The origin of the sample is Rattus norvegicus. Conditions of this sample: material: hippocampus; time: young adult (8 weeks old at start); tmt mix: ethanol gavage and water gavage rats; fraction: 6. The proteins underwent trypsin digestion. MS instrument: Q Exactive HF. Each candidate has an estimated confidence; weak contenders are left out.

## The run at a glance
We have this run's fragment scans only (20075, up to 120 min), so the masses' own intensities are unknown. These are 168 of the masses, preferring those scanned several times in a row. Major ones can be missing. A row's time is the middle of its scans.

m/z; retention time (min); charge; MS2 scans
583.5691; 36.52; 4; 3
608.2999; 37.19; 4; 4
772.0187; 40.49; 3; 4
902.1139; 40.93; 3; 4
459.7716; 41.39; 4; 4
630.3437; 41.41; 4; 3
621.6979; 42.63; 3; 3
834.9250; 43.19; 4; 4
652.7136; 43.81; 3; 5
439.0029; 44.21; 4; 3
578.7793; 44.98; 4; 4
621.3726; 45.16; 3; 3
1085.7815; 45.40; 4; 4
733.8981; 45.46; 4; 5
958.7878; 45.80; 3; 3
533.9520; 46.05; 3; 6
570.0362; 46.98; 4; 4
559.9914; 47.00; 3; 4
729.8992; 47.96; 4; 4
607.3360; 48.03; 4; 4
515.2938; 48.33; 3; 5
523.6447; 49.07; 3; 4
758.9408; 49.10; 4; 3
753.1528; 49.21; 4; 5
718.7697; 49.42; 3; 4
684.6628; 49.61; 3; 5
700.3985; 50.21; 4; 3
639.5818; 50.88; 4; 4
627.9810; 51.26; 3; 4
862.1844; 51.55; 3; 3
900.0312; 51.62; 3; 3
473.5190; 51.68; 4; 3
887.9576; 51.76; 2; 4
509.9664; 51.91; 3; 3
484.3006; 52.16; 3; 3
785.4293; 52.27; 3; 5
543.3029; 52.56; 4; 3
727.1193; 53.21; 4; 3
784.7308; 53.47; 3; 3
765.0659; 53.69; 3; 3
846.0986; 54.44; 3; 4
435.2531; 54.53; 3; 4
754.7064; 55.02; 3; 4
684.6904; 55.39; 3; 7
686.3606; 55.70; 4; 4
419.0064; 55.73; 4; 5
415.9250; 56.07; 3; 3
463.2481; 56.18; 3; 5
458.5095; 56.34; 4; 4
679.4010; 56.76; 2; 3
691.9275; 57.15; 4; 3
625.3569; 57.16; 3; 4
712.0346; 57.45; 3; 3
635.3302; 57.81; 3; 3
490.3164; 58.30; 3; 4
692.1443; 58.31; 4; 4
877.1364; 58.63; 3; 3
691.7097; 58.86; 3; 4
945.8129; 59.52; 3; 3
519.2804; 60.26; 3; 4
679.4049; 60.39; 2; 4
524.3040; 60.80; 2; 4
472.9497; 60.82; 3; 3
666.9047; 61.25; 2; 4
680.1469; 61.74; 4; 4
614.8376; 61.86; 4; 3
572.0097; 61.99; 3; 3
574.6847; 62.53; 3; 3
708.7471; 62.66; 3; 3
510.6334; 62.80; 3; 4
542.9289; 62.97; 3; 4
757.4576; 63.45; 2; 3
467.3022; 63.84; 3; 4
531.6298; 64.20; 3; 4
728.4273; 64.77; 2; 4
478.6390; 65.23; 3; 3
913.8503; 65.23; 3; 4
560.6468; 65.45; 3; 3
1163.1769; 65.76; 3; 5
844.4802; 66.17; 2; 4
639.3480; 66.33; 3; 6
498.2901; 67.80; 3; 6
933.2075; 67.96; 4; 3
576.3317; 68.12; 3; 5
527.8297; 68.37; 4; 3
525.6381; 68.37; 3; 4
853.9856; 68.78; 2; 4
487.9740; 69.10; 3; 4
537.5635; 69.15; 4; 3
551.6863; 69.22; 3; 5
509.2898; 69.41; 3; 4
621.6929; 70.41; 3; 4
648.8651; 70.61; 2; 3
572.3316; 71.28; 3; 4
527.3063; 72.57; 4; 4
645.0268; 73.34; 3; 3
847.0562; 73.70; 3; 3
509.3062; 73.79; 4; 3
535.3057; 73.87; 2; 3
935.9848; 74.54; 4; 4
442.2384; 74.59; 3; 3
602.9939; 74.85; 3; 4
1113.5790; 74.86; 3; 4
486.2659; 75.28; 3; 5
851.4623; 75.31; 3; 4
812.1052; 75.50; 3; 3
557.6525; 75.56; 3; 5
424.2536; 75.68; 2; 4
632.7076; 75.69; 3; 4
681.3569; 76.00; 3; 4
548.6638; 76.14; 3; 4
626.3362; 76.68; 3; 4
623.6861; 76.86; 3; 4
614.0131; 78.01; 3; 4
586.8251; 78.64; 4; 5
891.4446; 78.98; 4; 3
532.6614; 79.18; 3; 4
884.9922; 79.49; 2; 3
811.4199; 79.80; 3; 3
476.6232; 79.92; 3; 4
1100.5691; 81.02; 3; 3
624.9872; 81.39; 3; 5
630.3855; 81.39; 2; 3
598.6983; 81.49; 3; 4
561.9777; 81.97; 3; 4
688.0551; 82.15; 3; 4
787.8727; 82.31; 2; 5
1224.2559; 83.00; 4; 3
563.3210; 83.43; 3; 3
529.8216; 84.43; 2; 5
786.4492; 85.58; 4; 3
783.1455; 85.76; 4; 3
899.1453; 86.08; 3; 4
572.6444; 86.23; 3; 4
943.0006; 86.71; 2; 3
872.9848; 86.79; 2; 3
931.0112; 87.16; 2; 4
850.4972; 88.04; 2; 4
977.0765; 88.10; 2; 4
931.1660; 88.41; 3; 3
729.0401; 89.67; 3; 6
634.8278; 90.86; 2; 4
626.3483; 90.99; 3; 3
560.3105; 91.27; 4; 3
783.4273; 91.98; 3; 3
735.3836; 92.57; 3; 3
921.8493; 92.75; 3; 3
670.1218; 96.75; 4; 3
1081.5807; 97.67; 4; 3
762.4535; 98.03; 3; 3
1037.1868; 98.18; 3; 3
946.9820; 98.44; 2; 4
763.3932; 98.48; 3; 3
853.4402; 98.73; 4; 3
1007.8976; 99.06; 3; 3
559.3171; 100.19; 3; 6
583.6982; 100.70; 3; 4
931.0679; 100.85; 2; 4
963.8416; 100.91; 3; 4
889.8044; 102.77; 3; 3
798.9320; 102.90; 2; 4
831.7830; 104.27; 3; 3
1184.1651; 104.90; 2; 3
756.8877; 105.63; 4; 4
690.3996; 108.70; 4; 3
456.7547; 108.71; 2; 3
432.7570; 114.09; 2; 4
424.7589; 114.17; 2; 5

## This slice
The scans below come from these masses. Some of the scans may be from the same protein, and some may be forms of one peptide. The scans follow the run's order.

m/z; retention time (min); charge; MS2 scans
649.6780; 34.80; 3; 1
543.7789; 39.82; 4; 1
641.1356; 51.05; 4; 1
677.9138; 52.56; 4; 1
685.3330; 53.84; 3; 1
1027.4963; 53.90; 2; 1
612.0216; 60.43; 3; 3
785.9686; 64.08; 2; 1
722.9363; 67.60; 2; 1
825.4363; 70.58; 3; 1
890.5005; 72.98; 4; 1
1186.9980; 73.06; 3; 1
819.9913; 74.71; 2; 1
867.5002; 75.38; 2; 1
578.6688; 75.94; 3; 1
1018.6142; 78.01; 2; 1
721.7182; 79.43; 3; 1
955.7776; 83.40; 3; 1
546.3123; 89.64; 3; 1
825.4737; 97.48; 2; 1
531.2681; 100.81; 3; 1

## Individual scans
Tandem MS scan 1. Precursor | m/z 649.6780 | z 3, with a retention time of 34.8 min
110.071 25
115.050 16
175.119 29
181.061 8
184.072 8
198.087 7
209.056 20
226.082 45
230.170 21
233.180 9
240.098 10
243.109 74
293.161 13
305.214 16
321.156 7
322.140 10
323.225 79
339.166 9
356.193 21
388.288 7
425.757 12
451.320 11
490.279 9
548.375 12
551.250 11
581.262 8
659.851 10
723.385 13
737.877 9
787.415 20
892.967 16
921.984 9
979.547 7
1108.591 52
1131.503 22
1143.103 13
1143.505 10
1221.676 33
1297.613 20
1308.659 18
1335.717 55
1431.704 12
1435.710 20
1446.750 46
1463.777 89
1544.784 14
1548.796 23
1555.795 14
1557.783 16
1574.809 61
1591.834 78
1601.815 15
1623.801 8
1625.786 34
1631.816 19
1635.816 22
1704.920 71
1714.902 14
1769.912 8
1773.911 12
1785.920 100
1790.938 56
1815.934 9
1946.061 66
Fragment ions:
175.119,y1
425.757,y4++
979.547,y5
490.279,y5++
1108.591,y6
1221.676,y7
1335.717,y8
1463.777,y9
1591.834,y10
1704.920,y11
243.109,b2
356.193,b3
659.851,y8-NH3++
1446.750,y9-NH3
723.385,y9-H2O++
1574.809,y10-NH3
787.415,y10-H2O++
226.082,b2-NH3
339.166,b3-NH3
305.214,tag ion
Top hit: NQLQQNIEENK[+304.2071]ER - 99%

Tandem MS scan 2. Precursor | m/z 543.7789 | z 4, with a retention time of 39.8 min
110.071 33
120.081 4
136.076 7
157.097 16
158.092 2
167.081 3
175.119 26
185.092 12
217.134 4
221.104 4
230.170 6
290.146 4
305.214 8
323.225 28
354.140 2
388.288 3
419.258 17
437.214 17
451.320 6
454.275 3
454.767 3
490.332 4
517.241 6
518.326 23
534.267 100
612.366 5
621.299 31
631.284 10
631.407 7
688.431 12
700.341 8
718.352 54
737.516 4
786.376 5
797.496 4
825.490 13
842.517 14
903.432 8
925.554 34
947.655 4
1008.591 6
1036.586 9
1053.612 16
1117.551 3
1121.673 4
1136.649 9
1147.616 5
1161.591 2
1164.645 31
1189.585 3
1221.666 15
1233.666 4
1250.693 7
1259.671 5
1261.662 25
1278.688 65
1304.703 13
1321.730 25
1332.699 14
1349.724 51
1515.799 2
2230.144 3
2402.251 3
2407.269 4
Fragment ions:
175.119,y1
290.146,y2
437.214,y3
534.267,y4
903.432,y8
419.258,b1
518.326,b2
631.407,b3
688.431,b4
825.490,b5
158.092,y1-NH3
517.241,y4-NH3
490.332,a2
797.496,a5
110.071,imm H
120.081,imm F
305.214,tag ion
Top hit: [+304.2071]-NVLGHMQQGGNPTPFDR - 99%

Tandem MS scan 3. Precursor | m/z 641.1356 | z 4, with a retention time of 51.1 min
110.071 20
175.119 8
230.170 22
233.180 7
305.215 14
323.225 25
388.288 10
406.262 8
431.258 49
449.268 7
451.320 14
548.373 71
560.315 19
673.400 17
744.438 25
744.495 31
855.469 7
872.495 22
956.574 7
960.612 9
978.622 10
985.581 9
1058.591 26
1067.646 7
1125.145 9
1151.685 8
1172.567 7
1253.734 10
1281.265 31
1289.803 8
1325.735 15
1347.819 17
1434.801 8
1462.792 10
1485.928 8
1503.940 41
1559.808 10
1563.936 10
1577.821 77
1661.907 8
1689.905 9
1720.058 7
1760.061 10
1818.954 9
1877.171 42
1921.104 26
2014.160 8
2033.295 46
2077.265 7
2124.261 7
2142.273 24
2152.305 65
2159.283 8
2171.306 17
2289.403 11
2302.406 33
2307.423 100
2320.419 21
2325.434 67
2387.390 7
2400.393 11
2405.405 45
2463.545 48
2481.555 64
Fragment ions:
451.320,y1
548.373,y2
744.495,y4
1503.940,y8
2033.295,y10
1058.591,b4
2014.160,b10
1485.928,y8-H2O
431.258,b2-H3PO4
960.612,b4-H3PO4
1720.058,b8-H3PO4
1281.265,p++
956.574,internal-PETK[+304.2071]PV
1289.803,internal-PK[+304.2071]PETK[+304.2071]
305.215,tag ion
Top hit: [+304.2071]-GS[+79.9663]PK[+304.2071]PETK[+304.2071]PVPK[+304.2071] - 80%; else other - 20%

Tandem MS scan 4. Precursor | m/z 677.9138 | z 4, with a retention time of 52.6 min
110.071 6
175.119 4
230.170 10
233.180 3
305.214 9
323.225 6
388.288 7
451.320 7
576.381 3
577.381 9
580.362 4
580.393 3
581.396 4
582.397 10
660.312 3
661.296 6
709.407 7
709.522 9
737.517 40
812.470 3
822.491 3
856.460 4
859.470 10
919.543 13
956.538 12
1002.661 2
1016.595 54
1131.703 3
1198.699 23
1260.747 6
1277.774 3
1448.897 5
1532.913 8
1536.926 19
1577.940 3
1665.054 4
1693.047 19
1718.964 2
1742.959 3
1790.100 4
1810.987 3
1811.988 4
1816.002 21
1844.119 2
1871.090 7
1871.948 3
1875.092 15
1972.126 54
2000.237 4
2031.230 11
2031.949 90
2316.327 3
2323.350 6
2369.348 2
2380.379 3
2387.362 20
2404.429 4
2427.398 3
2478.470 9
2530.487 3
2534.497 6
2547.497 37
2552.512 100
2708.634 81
Fragment ions:
451.320,y1
580.362,y2
709.407,y3
822.491,y4
919.543,y5
1016.595,y6
1448.897,y7
1577.940,y8
1972.126,y12
737.517,b1
1002.661,b4
1131.703,b5
1260.747,b6
1693.047,b7
1790.100,b8
2000.237,b10
709.522,a1
1665.054,a7
2708.634,p
956.538,internal-PPAEEK[+304.2071]
305.214,tag ion
Top hit: [+304.2071]-K[+304.2071]PPAEEK[+304.2071]PPLEEK[+304.2071] - 99%

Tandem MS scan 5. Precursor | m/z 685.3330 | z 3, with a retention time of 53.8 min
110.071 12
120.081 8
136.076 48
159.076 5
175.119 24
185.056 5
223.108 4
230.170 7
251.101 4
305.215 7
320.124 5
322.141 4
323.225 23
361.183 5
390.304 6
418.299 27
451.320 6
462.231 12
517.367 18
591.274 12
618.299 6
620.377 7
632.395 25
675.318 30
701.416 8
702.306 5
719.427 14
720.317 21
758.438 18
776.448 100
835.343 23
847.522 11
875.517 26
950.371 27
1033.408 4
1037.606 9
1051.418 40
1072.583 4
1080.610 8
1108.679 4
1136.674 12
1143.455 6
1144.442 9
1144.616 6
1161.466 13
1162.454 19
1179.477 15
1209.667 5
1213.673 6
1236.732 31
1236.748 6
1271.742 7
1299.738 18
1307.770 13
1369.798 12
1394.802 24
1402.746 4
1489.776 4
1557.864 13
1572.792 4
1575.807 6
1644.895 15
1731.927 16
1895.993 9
Fragment ions:
175.119,y1
361.183,y3
462.231,y4
591.274,y5
720.317,y6
835.343,y7
950.371,y8
1051.418,y9
1179.477,y10
418.299,b1
517.367,b2
632.395,b3
719.427,b4
776.448,b5
875.517,b6
223.108,y4-NH3++
702.306,y6-H2O
1033.408,y9-H2O
1161.466,y10-H2O
1162.454,y10-NH3
701.416,b4-H2O
758.438,b5-H2O
390.304,a1
847.522,a6
305.215,tag ion
Top hit: [+304.2071]-IVDSGVQTDDEETADR - 99%

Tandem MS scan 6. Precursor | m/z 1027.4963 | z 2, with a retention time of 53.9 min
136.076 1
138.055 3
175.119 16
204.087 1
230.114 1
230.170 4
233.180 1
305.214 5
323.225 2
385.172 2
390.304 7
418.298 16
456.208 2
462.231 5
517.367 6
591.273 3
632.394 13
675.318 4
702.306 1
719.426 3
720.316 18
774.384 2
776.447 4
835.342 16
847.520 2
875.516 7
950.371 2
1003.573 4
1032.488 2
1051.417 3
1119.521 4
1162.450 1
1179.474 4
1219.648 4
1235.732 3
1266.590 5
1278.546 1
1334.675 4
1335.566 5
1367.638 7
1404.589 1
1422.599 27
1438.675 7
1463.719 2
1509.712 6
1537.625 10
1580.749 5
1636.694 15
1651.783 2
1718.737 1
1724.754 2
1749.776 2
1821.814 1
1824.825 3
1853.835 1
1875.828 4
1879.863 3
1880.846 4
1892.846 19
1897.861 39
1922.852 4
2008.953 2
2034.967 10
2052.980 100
The same neutral mass as scan 5, at another charge and at about the same time. Recurring here: scan 5's y1, y4, y5, y6, y7, y8, y9 and y10.
Fragment ions:
175.119,y1
462.231,y4
591.273,y5
720.316,y6
835.342,y7
950.371,y8
1051.417,y9
1179.474,y10
1278.546,y11
1335.566,y12
1422.599,y13
1537.625,y14
1636.694,y15
418.298,b1
517.367,b2
632.394,b3
719.426,b4
776.447,b5
875.516,b6
1003.573,b7
1219.648,b9
1334.675,b10
1463.719,b11
1879.863,b15
702.306,y6-H2O
1162.450,y10-NH3
1404.589,y13-H2O
390.304,a1
847.520,a6
230.114,internal-QT
305.214,tag ion
Top hit: [+304.2071]-IVDSGVQTDDEETADR - 99%

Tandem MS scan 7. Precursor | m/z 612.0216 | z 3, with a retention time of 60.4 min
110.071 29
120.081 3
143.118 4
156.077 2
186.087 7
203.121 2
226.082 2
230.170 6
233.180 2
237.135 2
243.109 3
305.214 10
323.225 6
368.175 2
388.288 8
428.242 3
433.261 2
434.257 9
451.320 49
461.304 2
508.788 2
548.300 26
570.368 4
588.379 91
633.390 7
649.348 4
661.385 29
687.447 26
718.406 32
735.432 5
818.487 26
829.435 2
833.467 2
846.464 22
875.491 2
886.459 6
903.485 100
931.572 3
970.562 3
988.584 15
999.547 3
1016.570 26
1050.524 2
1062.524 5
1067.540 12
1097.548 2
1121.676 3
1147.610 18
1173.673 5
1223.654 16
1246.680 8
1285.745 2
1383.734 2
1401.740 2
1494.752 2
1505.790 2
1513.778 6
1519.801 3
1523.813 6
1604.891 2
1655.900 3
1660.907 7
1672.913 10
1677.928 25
Fragment ions:
451.320,y1
588.379,y2
687.447,y3
818.487,y4
931.572,y5
1173.673,y8
434.257,b1
548.300,b2
661.385,b3
718.406,b4
846.464,b5
903.485,b6
1016.570,b7
1147.610,b8
1246.680,b9
1383.734,b10
570.368,y2-H2O
829.435,b5-NH3
886.459,b6-NH3
999.547,b7-NH3
633.390,a3
875.491,a6
186.087,internal-GQ
237.135,internal-VH
243.109,internal-GQG
368.175,internal-MVH
110.071,imm H
305.214,tag ion
Top hit: [+304.2071]-ENLGQGIMVHK[+304.2071] - 99%

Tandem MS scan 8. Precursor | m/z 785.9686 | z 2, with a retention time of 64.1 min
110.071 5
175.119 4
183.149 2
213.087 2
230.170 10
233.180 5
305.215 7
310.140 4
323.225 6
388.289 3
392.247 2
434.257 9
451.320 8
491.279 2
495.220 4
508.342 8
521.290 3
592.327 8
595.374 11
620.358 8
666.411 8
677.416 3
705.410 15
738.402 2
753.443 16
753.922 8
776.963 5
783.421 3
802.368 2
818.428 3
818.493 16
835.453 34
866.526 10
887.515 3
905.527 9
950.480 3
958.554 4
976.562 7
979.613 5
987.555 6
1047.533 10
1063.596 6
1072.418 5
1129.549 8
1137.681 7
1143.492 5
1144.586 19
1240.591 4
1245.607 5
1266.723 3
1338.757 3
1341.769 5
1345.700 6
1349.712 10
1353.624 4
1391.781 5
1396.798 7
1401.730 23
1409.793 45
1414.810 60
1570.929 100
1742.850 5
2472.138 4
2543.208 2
Fragment ions:
451.320,y1
508.342,y2
595.374,y3
666.411,y4
753.443,y5
866.526,y6
979.613,y7
1137.681,y9
434.257,b1
491.279,b2
592.327,b3
705.410,b4
818.493,b5
905.527,b6
976.562,b7
1063.596,b8
887.515,b6-H2O
958.554,b7-H2O
677.416,a4
776.963,p-H2O++
1570.929,p
305.215,tag ion
Top hit: [+304.2071]-EGTLLSASGK[+304.2071] - 99%

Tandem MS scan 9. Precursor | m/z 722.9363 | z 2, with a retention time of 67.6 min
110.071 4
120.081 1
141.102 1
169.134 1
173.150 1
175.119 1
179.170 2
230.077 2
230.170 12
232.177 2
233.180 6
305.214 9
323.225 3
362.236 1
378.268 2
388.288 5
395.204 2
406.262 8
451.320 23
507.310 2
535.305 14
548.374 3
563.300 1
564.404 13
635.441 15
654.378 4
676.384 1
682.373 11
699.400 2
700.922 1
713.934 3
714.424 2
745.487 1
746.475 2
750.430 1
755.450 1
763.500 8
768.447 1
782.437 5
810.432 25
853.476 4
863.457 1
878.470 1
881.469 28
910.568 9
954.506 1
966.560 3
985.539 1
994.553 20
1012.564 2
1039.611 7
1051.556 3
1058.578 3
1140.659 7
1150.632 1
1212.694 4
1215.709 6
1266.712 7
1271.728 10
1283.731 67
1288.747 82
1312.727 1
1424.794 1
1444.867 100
Fragment ions:
451.320,y1
564.404,y2
635.441,y3
763.500,y4
910.568,y5
1039.611,y6
406.262,b1
535.305,b2
682.373,b3
810.432,b4
881.469,b5
994.553,b6
745.487,y4-H2O
746.475,y4-NH3
863.457,b5-H2O
378.268,a1
507.310,a2
654.378,a3
782.437,a4
853.476,a5
966.560,a6
713.934,p-H2O++
714.424,p-NH3++
1444.867,p
120.081,imm F
305.214,tag ion
Top hit: [+304.2071]-TEFQALK[+304.2071] - 99%

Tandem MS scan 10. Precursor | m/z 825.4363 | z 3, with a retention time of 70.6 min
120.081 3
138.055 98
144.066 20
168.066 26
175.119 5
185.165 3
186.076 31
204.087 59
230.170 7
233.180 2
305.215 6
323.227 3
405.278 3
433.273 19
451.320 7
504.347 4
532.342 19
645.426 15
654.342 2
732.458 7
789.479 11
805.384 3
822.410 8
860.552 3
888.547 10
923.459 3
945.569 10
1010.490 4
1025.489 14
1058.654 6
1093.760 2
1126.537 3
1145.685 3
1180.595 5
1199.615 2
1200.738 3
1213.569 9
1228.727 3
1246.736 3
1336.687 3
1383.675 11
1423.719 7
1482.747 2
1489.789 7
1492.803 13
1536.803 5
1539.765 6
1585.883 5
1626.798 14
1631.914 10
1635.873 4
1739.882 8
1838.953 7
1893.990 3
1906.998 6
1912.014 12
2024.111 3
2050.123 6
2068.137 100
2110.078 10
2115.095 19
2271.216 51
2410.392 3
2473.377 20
Fragment ions:
175.119,y1
822.410,y7
923.459,y8
1010.490,y9
1180.595,y11
1336.687,y13
1423.719,y14
1536.803,y15
1635.873,y16
433.273,b1
532.342,b2
645.426,b3
732.458,b4
789.479,b5
888.547,b6
945.569,b7
1058.654,b8
1145.685,b9
1246.736,b10
805.384,y7-NH3
1228.727,b10-H2O
405.278,a1
504.347,a2
860.552,a6
138.055,ox HexNAc fragment
144.066,ox HexNAc fragment
168.066,ox HexNAc-2H2O
186.076,ox HexNAc-H2O
204.087,ox HexNAc
2068.137,Y0
2271.216,Y1
305.215,tag ion
Top hit: [+304.2071]-QVISGVGISTPQYSTAR with O-linked sugar of composition HexNAc2 (+406.159 Da) (unlocalised) - 90%

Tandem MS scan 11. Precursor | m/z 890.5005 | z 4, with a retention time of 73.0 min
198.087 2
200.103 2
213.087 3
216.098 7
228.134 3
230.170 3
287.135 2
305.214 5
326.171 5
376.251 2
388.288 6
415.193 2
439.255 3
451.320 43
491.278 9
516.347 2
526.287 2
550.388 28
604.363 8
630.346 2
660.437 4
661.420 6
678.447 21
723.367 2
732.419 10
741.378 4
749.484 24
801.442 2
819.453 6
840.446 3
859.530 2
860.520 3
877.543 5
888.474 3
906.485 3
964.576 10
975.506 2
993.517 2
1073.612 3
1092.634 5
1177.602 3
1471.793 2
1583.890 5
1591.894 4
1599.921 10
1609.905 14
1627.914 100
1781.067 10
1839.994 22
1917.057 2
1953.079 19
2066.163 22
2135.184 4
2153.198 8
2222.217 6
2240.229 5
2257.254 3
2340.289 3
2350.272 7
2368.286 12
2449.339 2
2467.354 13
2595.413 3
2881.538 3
Fragment ions:
451.320,y1
550.388,y2
678.447,y3
749.484,y4
877.543,y5
964.576,y6
1092.634,y7
376.251,b1
491.278,b2
604.363,b3
732.419,b4
819.453,b5
906.485,b6
993.517,b7
1627.914,b10
1839.994,b12
1953.079,b13
2066.163,b14
2153.198,b15
2240.229,b16
2368.286,b17
2467.354,b18
2595.413,b19
2881.538,b22
660.437,y3-H2O
661.420,y3-NH3
860.520,y5-NH3
801.442,b5-H2O
888.474,b6-H2O
975.506,b7-H2O
1177.602,b9-H2O
1609.905,b10-H2O
2135.184,b15-H2O
2222.217,b16-H2O
2350.272,b17-H2O
2449.339,b18-H2O
1599.921,a10
2340.289,a17
198.087,internal-QS-H2O
200.103,internal-QA
213.087,internal-PD
216.098,internal-QS
228.134,internal-QV
287.135,internal-SQA
326.171,internal-PDI
415.193,internal-QSQA
439.255,internal-PDIL
526.287,internal-PDILS
305.214,tag ion
Top hit: [+304.2071]-ADIQSSSTTK[+304.2071]PDILSSQVQSQAQVK[+304.2071] - 99%

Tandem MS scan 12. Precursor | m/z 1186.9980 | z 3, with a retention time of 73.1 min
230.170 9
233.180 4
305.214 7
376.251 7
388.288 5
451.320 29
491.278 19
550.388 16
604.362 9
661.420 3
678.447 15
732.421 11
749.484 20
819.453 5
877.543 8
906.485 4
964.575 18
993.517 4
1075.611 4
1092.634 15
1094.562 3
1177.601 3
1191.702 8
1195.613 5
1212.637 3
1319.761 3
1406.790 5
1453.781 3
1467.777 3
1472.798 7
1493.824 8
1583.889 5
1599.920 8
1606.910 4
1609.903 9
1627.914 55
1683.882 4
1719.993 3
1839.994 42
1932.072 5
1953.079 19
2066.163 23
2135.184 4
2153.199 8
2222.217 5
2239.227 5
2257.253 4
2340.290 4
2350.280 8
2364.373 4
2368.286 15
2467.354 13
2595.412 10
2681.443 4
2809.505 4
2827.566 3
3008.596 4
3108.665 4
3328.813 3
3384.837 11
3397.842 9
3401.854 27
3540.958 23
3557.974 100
Same neutral mass as scan 11, at another charge and at about the same time. Recurring here: scan 11's b19, y1, y2, y3, y4, y5, y6 and y7.
Fragment ions:
451.320,y1
550.388,y2
678.447,y3
749.484,y4
877.543,y5
964.575,y6
1092.634,y7
1191.702,y8
1319.761,y9
1406.790,y10
1493.824,y11
1606.910,y12
1719.993,y13
1932.072,y15
2364.373,y16
2827.566,y21
376.251,b1
491.278,b2
604.362,b3
732.421,b4
819.453,b5
906.485,b6
993.517,b7
1094.562,b8
1195.613,b9
1627.914,b10
1839.994,b12
1953.079,b13
2066.163,b14
2153.199,b15
2368.286,b17
2467.354,b18
2595.412,b19
3108.665,b24
661.420,y3-NH3
1075.611,y7-NH3
1177.601,b9-H2O
1609.903,b10-H2O
2135.184,b15-H2O
2222.217,b16-H2O
2350.280,b17-H2O
1599.920,a10
2340.290,a17
305.214,tag ion
Top hit: [+304.2071]-ADIQSSSTTK[+304.2071]PDILSSQVQSQAQVK[+304.2071] - 99%

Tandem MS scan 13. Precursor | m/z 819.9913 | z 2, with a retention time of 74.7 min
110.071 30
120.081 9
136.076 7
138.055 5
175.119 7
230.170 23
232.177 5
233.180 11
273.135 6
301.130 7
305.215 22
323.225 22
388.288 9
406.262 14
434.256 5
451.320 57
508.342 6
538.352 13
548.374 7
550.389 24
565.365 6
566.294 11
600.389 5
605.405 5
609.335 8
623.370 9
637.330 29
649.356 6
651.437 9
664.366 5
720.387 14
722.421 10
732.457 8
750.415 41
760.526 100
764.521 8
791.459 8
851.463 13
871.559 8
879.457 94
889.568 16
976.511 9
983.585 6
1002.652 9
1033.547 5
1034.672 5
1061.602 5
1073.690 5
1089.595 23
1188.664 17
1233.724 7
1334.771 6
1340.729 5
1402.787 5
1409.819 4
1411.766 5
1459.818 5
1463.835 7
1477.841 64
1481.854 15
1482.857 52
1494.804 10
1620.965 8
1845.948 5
Fragment ions:
451.320,y1
550.389,y2
760.526,y4
889.568,y5
1002.652,y6
1073.690,y7
1233.724,y8
406.262,b1
566.294,b2
637.330,b3
750.415,b4
879.457,b5
976.511,b6
1089.595,b7
1188.664,b8
871.559,y5-H2O
609.335,a3
722.421,a4
851.463,a5
1061.602,a7
305.215,tag ion
Top hit: [+304.2071]-TC[+57.0215]ALEPIVK[+304.2071] - 99%

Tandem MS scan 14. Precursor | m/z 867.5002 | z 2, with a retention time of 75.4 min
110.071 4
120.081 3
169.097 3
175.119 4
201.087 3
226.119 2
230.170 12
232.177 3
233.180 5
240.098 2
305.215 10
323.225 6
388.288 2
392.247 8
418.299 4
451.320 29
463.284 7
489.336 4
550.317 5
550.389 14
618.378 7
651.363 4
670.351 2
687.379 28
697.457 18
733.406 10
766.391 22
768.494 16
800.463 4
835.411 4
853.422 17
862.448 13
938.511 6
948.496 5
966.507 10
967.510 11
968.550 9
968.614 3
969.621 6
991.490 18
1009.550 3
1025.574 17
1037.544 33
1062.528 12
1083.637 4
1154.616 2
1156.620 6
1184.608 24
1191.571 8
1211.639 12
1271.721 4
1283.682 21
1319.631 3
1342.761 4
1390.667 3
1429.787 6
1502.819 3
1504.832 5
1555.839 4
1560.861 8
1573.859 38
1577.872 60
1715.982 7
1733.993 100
Fragment ions:
451.320,y1
550.389,y2
697.457,y3
768.494,y4
968.614,y6
1083.637,y7
1271.721,y9
1342.761,y10
392.247,b1
463.284,b2
550.317,b3
651.363,b4
766.391,b5
853.422,b6
966.507,b7
1037.544,b8
1184.608,b9
1283.682,b10
835.411,b6-H2O
948.496,b7-H2O
938.511,a7
1009.550,a8
1156.620,a9
1733.993,p
120.081,imm F
305.215,tag ion
967.510,b7 isotope
Top hit: [+304.2071]-SASTDSLAFVK[+304.2071] - 99%

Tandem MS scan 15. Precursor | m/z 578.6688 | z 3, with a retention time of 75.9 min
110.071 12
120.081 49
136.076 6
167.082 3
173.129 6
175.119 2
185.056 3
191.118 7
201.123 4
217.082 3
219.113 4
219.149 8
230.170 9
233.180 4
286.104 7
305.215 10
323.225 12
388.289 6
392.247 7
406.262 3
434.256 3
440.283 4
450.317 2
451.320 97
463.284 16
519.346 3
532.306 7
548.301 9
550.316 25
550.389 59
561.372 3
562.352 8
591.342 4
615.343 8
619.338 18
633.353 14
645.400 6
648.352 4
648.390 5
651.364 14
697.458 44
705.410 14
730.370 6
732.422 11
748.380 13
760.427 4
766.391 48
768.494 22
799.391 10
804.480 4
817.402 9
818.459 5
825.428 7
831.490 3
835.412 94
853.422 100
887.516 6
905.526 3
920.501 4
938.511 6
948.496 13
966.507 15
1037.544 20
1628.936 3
The same neutral mass as scan 14, in a different charge state. Recurring here: scan 14's b5, b6, b7, b8, y1, y2, y3 and y4.
Fragment ions:
451.320,y1
550.389,y2
697.458,y3
768.494,y4
392.247,b1
463.284,b2
550.316,b3
651.364,b4
766.391,b5
853.422,b6
966.507,b7
1037.544,b8
532.306,b3-H2O
633.353,b4-H2O
748.380,b5-H2O
835.412,b6-H2O
948.496,b7-H2O
825.428,a6
938.511,a7
173.129,internal-SL-CO
191.118,internal-AF-CO
201.123,internal-SL
217.082,internal-TD
219.113,internal-AF
120.081,imm F
305.215,tag ion
Top hit: [+304.2071]-SASTDSLAFVK[+304.2071] - 99%

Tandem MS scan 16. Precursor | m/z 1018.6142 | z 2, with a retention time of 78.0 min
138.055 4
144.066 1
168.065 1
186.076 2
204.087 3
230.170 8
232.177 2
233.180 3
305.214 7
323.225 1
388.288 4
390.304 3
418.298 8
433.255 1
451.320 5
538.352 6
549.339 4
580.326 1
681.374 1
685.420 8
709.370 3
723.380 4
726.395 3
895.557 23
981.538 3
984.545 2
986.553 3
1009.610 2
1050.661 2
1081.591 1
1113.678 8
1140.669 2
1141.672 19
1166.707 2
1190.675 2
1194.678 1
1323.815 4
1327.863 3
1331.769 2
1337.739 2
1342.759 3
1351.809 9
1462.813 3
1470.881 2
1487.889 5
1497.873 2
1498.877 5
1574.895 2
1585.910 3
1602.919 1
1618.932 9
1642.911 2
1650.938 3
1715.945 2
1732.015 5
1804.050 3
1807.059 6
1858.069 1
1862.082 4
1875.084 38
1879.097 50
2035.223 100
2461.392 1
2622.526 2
Fragment ions:
451.320,y1
538.352,y2
685.420,y3
895.557,y5
1327.863,y6
1487.889,y7
1618.932,y8
418.298,b1
549.339,b2
709.370,b3
1141.672,b4
1351.809,b6
1498.877,b7
1585.910,b8
390.304,a1
681.374,a3
1113.678,a4
1323.815,a6
1470.881,a7
1009.610,p-H2O++
305.214,tag ion
Top hit: [+304.2071]-LMC[+57.0215]K[+304.2071]PIFSK[+304.2071] - 99%

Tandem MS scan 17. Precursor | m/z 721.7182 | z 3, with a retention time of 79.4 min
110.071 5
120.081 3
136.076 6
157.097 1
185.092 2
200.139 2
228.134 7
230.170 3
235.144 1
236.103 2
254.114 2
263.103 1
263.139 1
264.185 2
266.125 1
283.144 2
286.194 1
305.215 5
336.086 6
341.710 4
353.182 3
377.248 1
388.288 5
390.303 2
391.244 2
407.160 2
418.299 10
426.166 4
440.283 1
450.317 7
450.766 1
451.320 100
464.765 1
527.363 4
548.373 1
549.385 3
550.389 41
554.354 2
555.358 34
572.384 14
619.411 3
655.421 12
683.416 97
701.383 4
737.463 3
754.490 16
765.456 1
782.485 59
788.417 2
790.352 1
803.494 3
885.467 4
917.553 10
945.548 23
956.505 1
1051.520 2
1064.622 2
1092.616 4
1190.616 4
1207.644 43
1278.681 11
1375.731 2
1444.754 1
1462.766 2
Fragment ions:
451.320,y1
550.389,y2
701.383,y3
788.417,y4
885.467,y5
956.505,y6
418.299,b1
555.358,b2
683.416,b3
782.485,b4
945.548,b5
1092.616,b6
1207.644,b7
1278.681,b8
1375.731,b9
1462.766,b10
765.456,b4-NH3
464.765,b5-NH3++
1190.616,b7-NH3
1444.754,b10-H2O
390.303,a1
527.363,a2
655.421,a3
754.490,a4
917.553,a5
1064.622,a6
157.097,internal-PS-CO
185.092,internal-PS
200.139,internal-QV-CO
228.134,internal-QV
235.144,internal-VY-CO
263.103,internal-FD
263.139,internal-VY
266.125,internal-HQ
336.086,internal-PSC[+47.9847]
426.166,internal-YFD
110.071,imm H
120.081,imm F
136.076,imm Y
305.215,tag ion
Top hit: [+304.2071]-LHQVYFDAPSC[+47.9847]VK[+304.2071] - 90%

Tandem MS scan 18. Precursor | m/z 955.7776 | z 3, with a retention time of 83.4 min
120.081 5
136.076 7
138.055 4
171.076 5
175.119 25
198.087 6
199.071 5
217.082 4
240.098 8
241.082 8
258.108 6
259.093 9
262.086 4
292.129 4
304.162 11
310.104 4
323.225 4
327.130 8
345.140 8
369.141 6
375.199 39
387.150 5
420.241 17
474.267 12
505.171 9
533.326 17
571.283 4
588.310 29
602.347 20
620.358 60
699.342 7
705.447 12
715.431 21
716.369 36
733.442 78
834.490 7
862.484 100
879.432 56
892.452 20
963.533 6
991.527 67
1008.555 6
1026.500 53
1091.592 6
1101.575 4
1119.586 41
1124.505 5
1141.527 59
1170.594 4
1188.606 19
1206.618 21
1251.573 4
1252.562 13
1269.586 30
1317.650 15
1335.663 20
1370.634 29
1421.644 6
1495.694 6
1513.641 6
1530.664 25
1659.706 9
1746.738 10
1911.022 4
Fragment ions:
175.119,y1
304.162,y2
375.199,y3
474.267,y4
588.310,y5
716.369,y6
879.432,y7
1026.500,y8
1141.527,y9
1269.586,y10
1370.634,y11
1530.664,y12
1659.706,y13
1746.738,y14
420.241,b1
533.326,b2
620.358,b3
733.442,b4
862.484,b5
991.527,b6
1119.586,b7
1206.618,b8
1335.663,b9
1495.694,b10
571.283,y5-NH3
699.342,y6-NH3
1124.505,y9-NH3
1251.573,y10-H2O
1252.562,y10-NH3
1513.641,y12-NH3
602.347,b3-H2O
715.431,b4-H2O
1101.575,b7-H2O
1188.606,b8-H2O
1317.650,b9-H2O
705.447,a4
834.490,a5
963.533,a6
1091.592,a7
199.071,internal-SE-H2O
217.082,internal-SE
240.098,internal-EQ-H2O
241.082,internal-EE-H2O
258.108,internal-EQ
259.093,internal-EE
262.086,internal-C[+57.0215]T
292.129,internal-YQ
327.130,internal-EQS-H2O
345.140,internal-EQS
369.141,internal-EEQ-H2O
387.150,internal-EEQ
505.171,internal-QSEC[+57.0215]
120.081,imm F
136.076,imm Y
Top hit: [+304.2071]-DLSIEEQSEC[+57.0215]TQDFYQNVAER - 99%

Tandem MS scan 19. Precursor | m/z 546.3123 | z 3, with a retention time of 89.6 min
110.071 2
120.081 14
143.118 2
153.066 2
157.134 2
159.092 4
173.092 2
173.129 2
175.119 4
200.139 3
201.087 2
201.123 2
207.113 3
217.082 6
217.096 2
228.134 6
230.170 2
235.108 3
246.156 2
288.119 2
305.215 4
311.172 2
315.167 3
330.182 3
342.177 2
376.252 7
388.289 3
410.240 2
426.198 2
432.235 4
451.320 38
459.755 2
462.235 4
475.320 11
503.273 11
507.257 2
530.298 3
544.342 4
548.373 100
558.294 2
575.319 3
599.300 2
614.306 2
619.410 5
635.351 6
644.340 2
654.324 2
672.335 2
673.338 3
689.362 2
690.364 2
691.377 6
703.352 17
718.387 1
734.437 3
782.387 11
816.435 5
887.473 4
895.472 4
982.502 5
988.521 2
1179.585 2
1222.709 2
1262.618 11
Fragment ions:
451.320,y1
548.373,y2
619.410,y3
734.437,y4
235.108,b2
462.235,b4
575.319,b5
689.362,b7
217.096,b2-H2O
330.182,b3-H2O
558.294,b5-NH3
672.335,b7-NH3
207.113,a2
173.129,internal-SL-CO
200.139,internal-LN-CO
201.123,internal-SL
217.082,internal-TD
228.134,internal-LN
288.119,internal-TDA
315.167,internal-SLN
342.177,internal-NLGG
120.081,imm F
305.215,tag ion
Top hit: FSLNLGGITDAPK[+304.2071] - 99%

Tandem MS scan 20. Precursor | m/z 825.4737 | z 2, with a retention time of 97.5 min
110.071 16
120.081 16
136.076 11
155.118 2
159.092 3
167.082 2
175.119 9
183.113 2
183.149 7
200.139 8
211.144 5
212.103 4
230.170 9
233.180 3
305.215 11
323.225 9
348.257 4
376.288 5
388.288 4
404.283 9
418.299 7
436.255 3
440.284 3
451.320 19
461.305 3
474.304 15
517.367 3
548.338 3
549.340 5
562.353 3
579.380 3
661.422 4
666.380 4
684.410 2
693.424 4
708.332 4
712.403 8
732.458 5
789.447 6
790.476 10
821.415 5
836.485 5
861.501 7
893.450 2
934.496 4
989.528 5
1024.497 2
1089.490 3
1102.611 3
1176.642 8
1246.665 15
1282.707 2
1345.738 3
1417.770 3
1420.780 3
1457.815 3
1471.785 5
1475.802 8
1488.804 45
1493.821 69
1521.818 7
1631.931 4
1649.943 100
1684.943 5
Fragment ions:
175.119,y1
474.304,y4
789.447,y7
989.528,y9
1102.611,y10
1246.665,y12
404.283,b1
461.305,b2
548.338,b3
661.422,b4
732.458,b5
861.501,b6
1176.642,b9
1457.815,b12-H2O
376.288,a1
1649.943,p
305.215,tag ion
Top hit: [+304.2071]-VGSIAELSDLVSR - 99%

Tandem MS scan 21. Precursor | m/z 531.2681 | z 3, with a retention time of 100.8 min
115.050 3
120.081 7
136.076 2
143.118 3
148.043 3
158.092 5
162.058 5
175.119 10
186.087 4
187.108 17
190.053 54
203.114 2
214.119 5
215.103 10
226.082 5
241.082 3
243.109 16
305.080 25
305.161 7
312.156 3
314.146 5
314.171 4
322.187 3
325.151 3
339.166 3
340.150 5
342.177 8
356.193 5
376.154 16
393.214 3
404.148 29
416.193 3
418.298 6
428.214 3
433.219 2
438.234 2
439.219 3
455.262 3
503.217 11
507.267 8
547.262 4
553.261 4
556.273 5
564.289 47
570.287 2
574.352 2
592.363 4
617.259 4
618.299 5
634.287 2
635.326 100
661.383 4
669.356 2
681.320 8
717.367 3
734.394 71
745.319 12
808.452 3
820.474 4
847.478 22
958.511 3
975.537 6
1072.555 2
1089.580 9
Fragment ions:
175.119,y1
322.187,y2
507.267,y4
564.289,y5
635.326,y6
734.394,y7
847.478,y8
975.537,y9
1089.580,y10
190.053,b1
305.080,b2
404.148,b3
503.217,b4
617.259,b5
745.319,b6
158.092,y1-NH3
305.161,y2-NH3
433.219,y3-NH3
547.262,y5-NH3
618.299,y6-NH3
717.367,y7-NH3
958.511,y9-NH3
1072.555,y10-NH3
241.082,b2-CH4SO
340.150,b3-CH4SO
439.219,b4-CH4SO
553.261,b5-CH4SO
681.320,b6-CH4SO
162.058,a1
376.154,a3
115.050,internal-GG
186.087,internal-GQ
187.108,internal-DV-CO
214.119,internal-VN
215.103,internal-DV
243.109,internal-NQ
314.146,internal-AGGQ
314.171,internal-DVV
342.177,internal-VNQ
356.193,internal-NQL
428.214,internal-DVVN
455.262,internal-VNQL
120.081,imm F
Top hit: [+42.0106]-M[+15.9949]DVVNQLVAGGQFR - 99%

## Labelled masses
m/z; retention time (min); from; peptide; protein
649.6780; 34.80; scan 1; NQLQQNIEENK[+304.2071]ER; Ppp1r9a
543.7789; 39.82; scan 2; [+304.2071]-NVLGHMQQGGNPTPFDR; Pfkm
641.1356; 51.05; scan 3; [+304.2071]-GS[+79.9663]PK[+304.2071]PETK[+304.2071]PVPK[+304.2071] (uncertain); Pclo, if the peptide is right
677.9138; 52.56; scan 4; [+304.2071]-K[+304.2071]PPAEEK[+304.2071]PPLEEK[+304.2071]; Pclo
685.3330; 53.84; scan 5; [+304.2071]-IVDSGVQTDDEETADR; Pclo
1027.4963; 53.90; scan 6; [+304.2071]-IVDSGVQTDDEETADR; Pclo
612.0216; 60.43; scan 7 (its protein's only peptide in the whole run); [+304.2071]-ENLGQGIMVHK[+304.2071]; Ephx1 (rests on one peptide)
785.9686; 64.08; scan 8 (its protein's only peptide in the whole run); [+304.2071]-EGTLLSASGK[+304.2071]; Igsf9b (rests on one peptide)
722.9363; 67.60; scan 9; [+304.2071]-TEFQALK[+304.2071]; Ppp1r9a
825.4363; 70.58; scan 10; [+304.2071]-QVISGVGISTPQYSTAR with O-linked sugar of composition HexNAc2 (+406.159 Da) (unlocalised); Pclo
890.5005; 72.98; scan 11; [+304.2071]-ADIQSSSTTK[+304.2071]PDILSSQVQSQAQVK[+304.2071]; Pclo
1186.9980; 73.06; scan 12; [+304.2071]-ADIQSSSTTK[+304.2071]PDILSSQVQSQAQVK[+304.2071]; Pclo
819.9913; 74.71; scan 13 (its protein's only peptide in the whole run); [+304.2071]-TC[+57.0215]ALEPIVK[+304.2071]; Nprl2 (rests on one peptide)
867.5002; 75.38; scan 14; [+304.2071]-SASTDSLAFVK[+304.2071]; Crat
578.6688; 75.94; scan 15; [+304.2071]-SASTDSLAFVK[+304.2071]; Crat
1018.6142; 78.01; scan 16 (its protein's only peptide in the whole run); [+304.2071]-LMC[+57.0215]K[+304.2071]PIFSK[+304.2071]; Eif2s3 (or a close relative) (rests on one peptide)
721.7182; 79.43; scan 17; [+304.2071]-LHQVYFDAPSC[+47.9847]VK[+304.2071]; Syp
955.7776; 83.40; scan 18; [+304.2071]-DLSIEEQSEC[+57.0215]TQDFYQNVAER; Rabgef1
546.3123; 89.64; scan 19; FSLNLGGITDAPK[+304.2071]; Pclo
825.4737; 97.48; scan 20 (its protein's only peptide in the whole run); [+304.2071]-VGSIAELSDLVSR; Abtb3 (rests on one peptide)
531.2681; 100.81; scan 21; [+42.0106]-M[+15.9949]DVVNQLVAGGQFR; Syp

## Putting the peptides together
- Scans 1 and 9: 2 peptides of Neurabin-1 (Ppp1r9a, O35867). These scans cover residues 25-31 and 717-729 of its 1095 residues.
- Scans 4, 5, 6, 10, 11, 12 and 19: 5 peptides of Protein piccolo (Pclo, Q9JKS6). These scans cover residues 717-741, 856-868, 1176-1188, 2996-3012 and 3385-3400 of its 5085 residues. Scan 3 may belong here too.
- Scans 17 and 21: 2 peptides of Synaptophysin (Syp, P07825). These scans cover residues 1-14 and 71-83 of its 307 residues.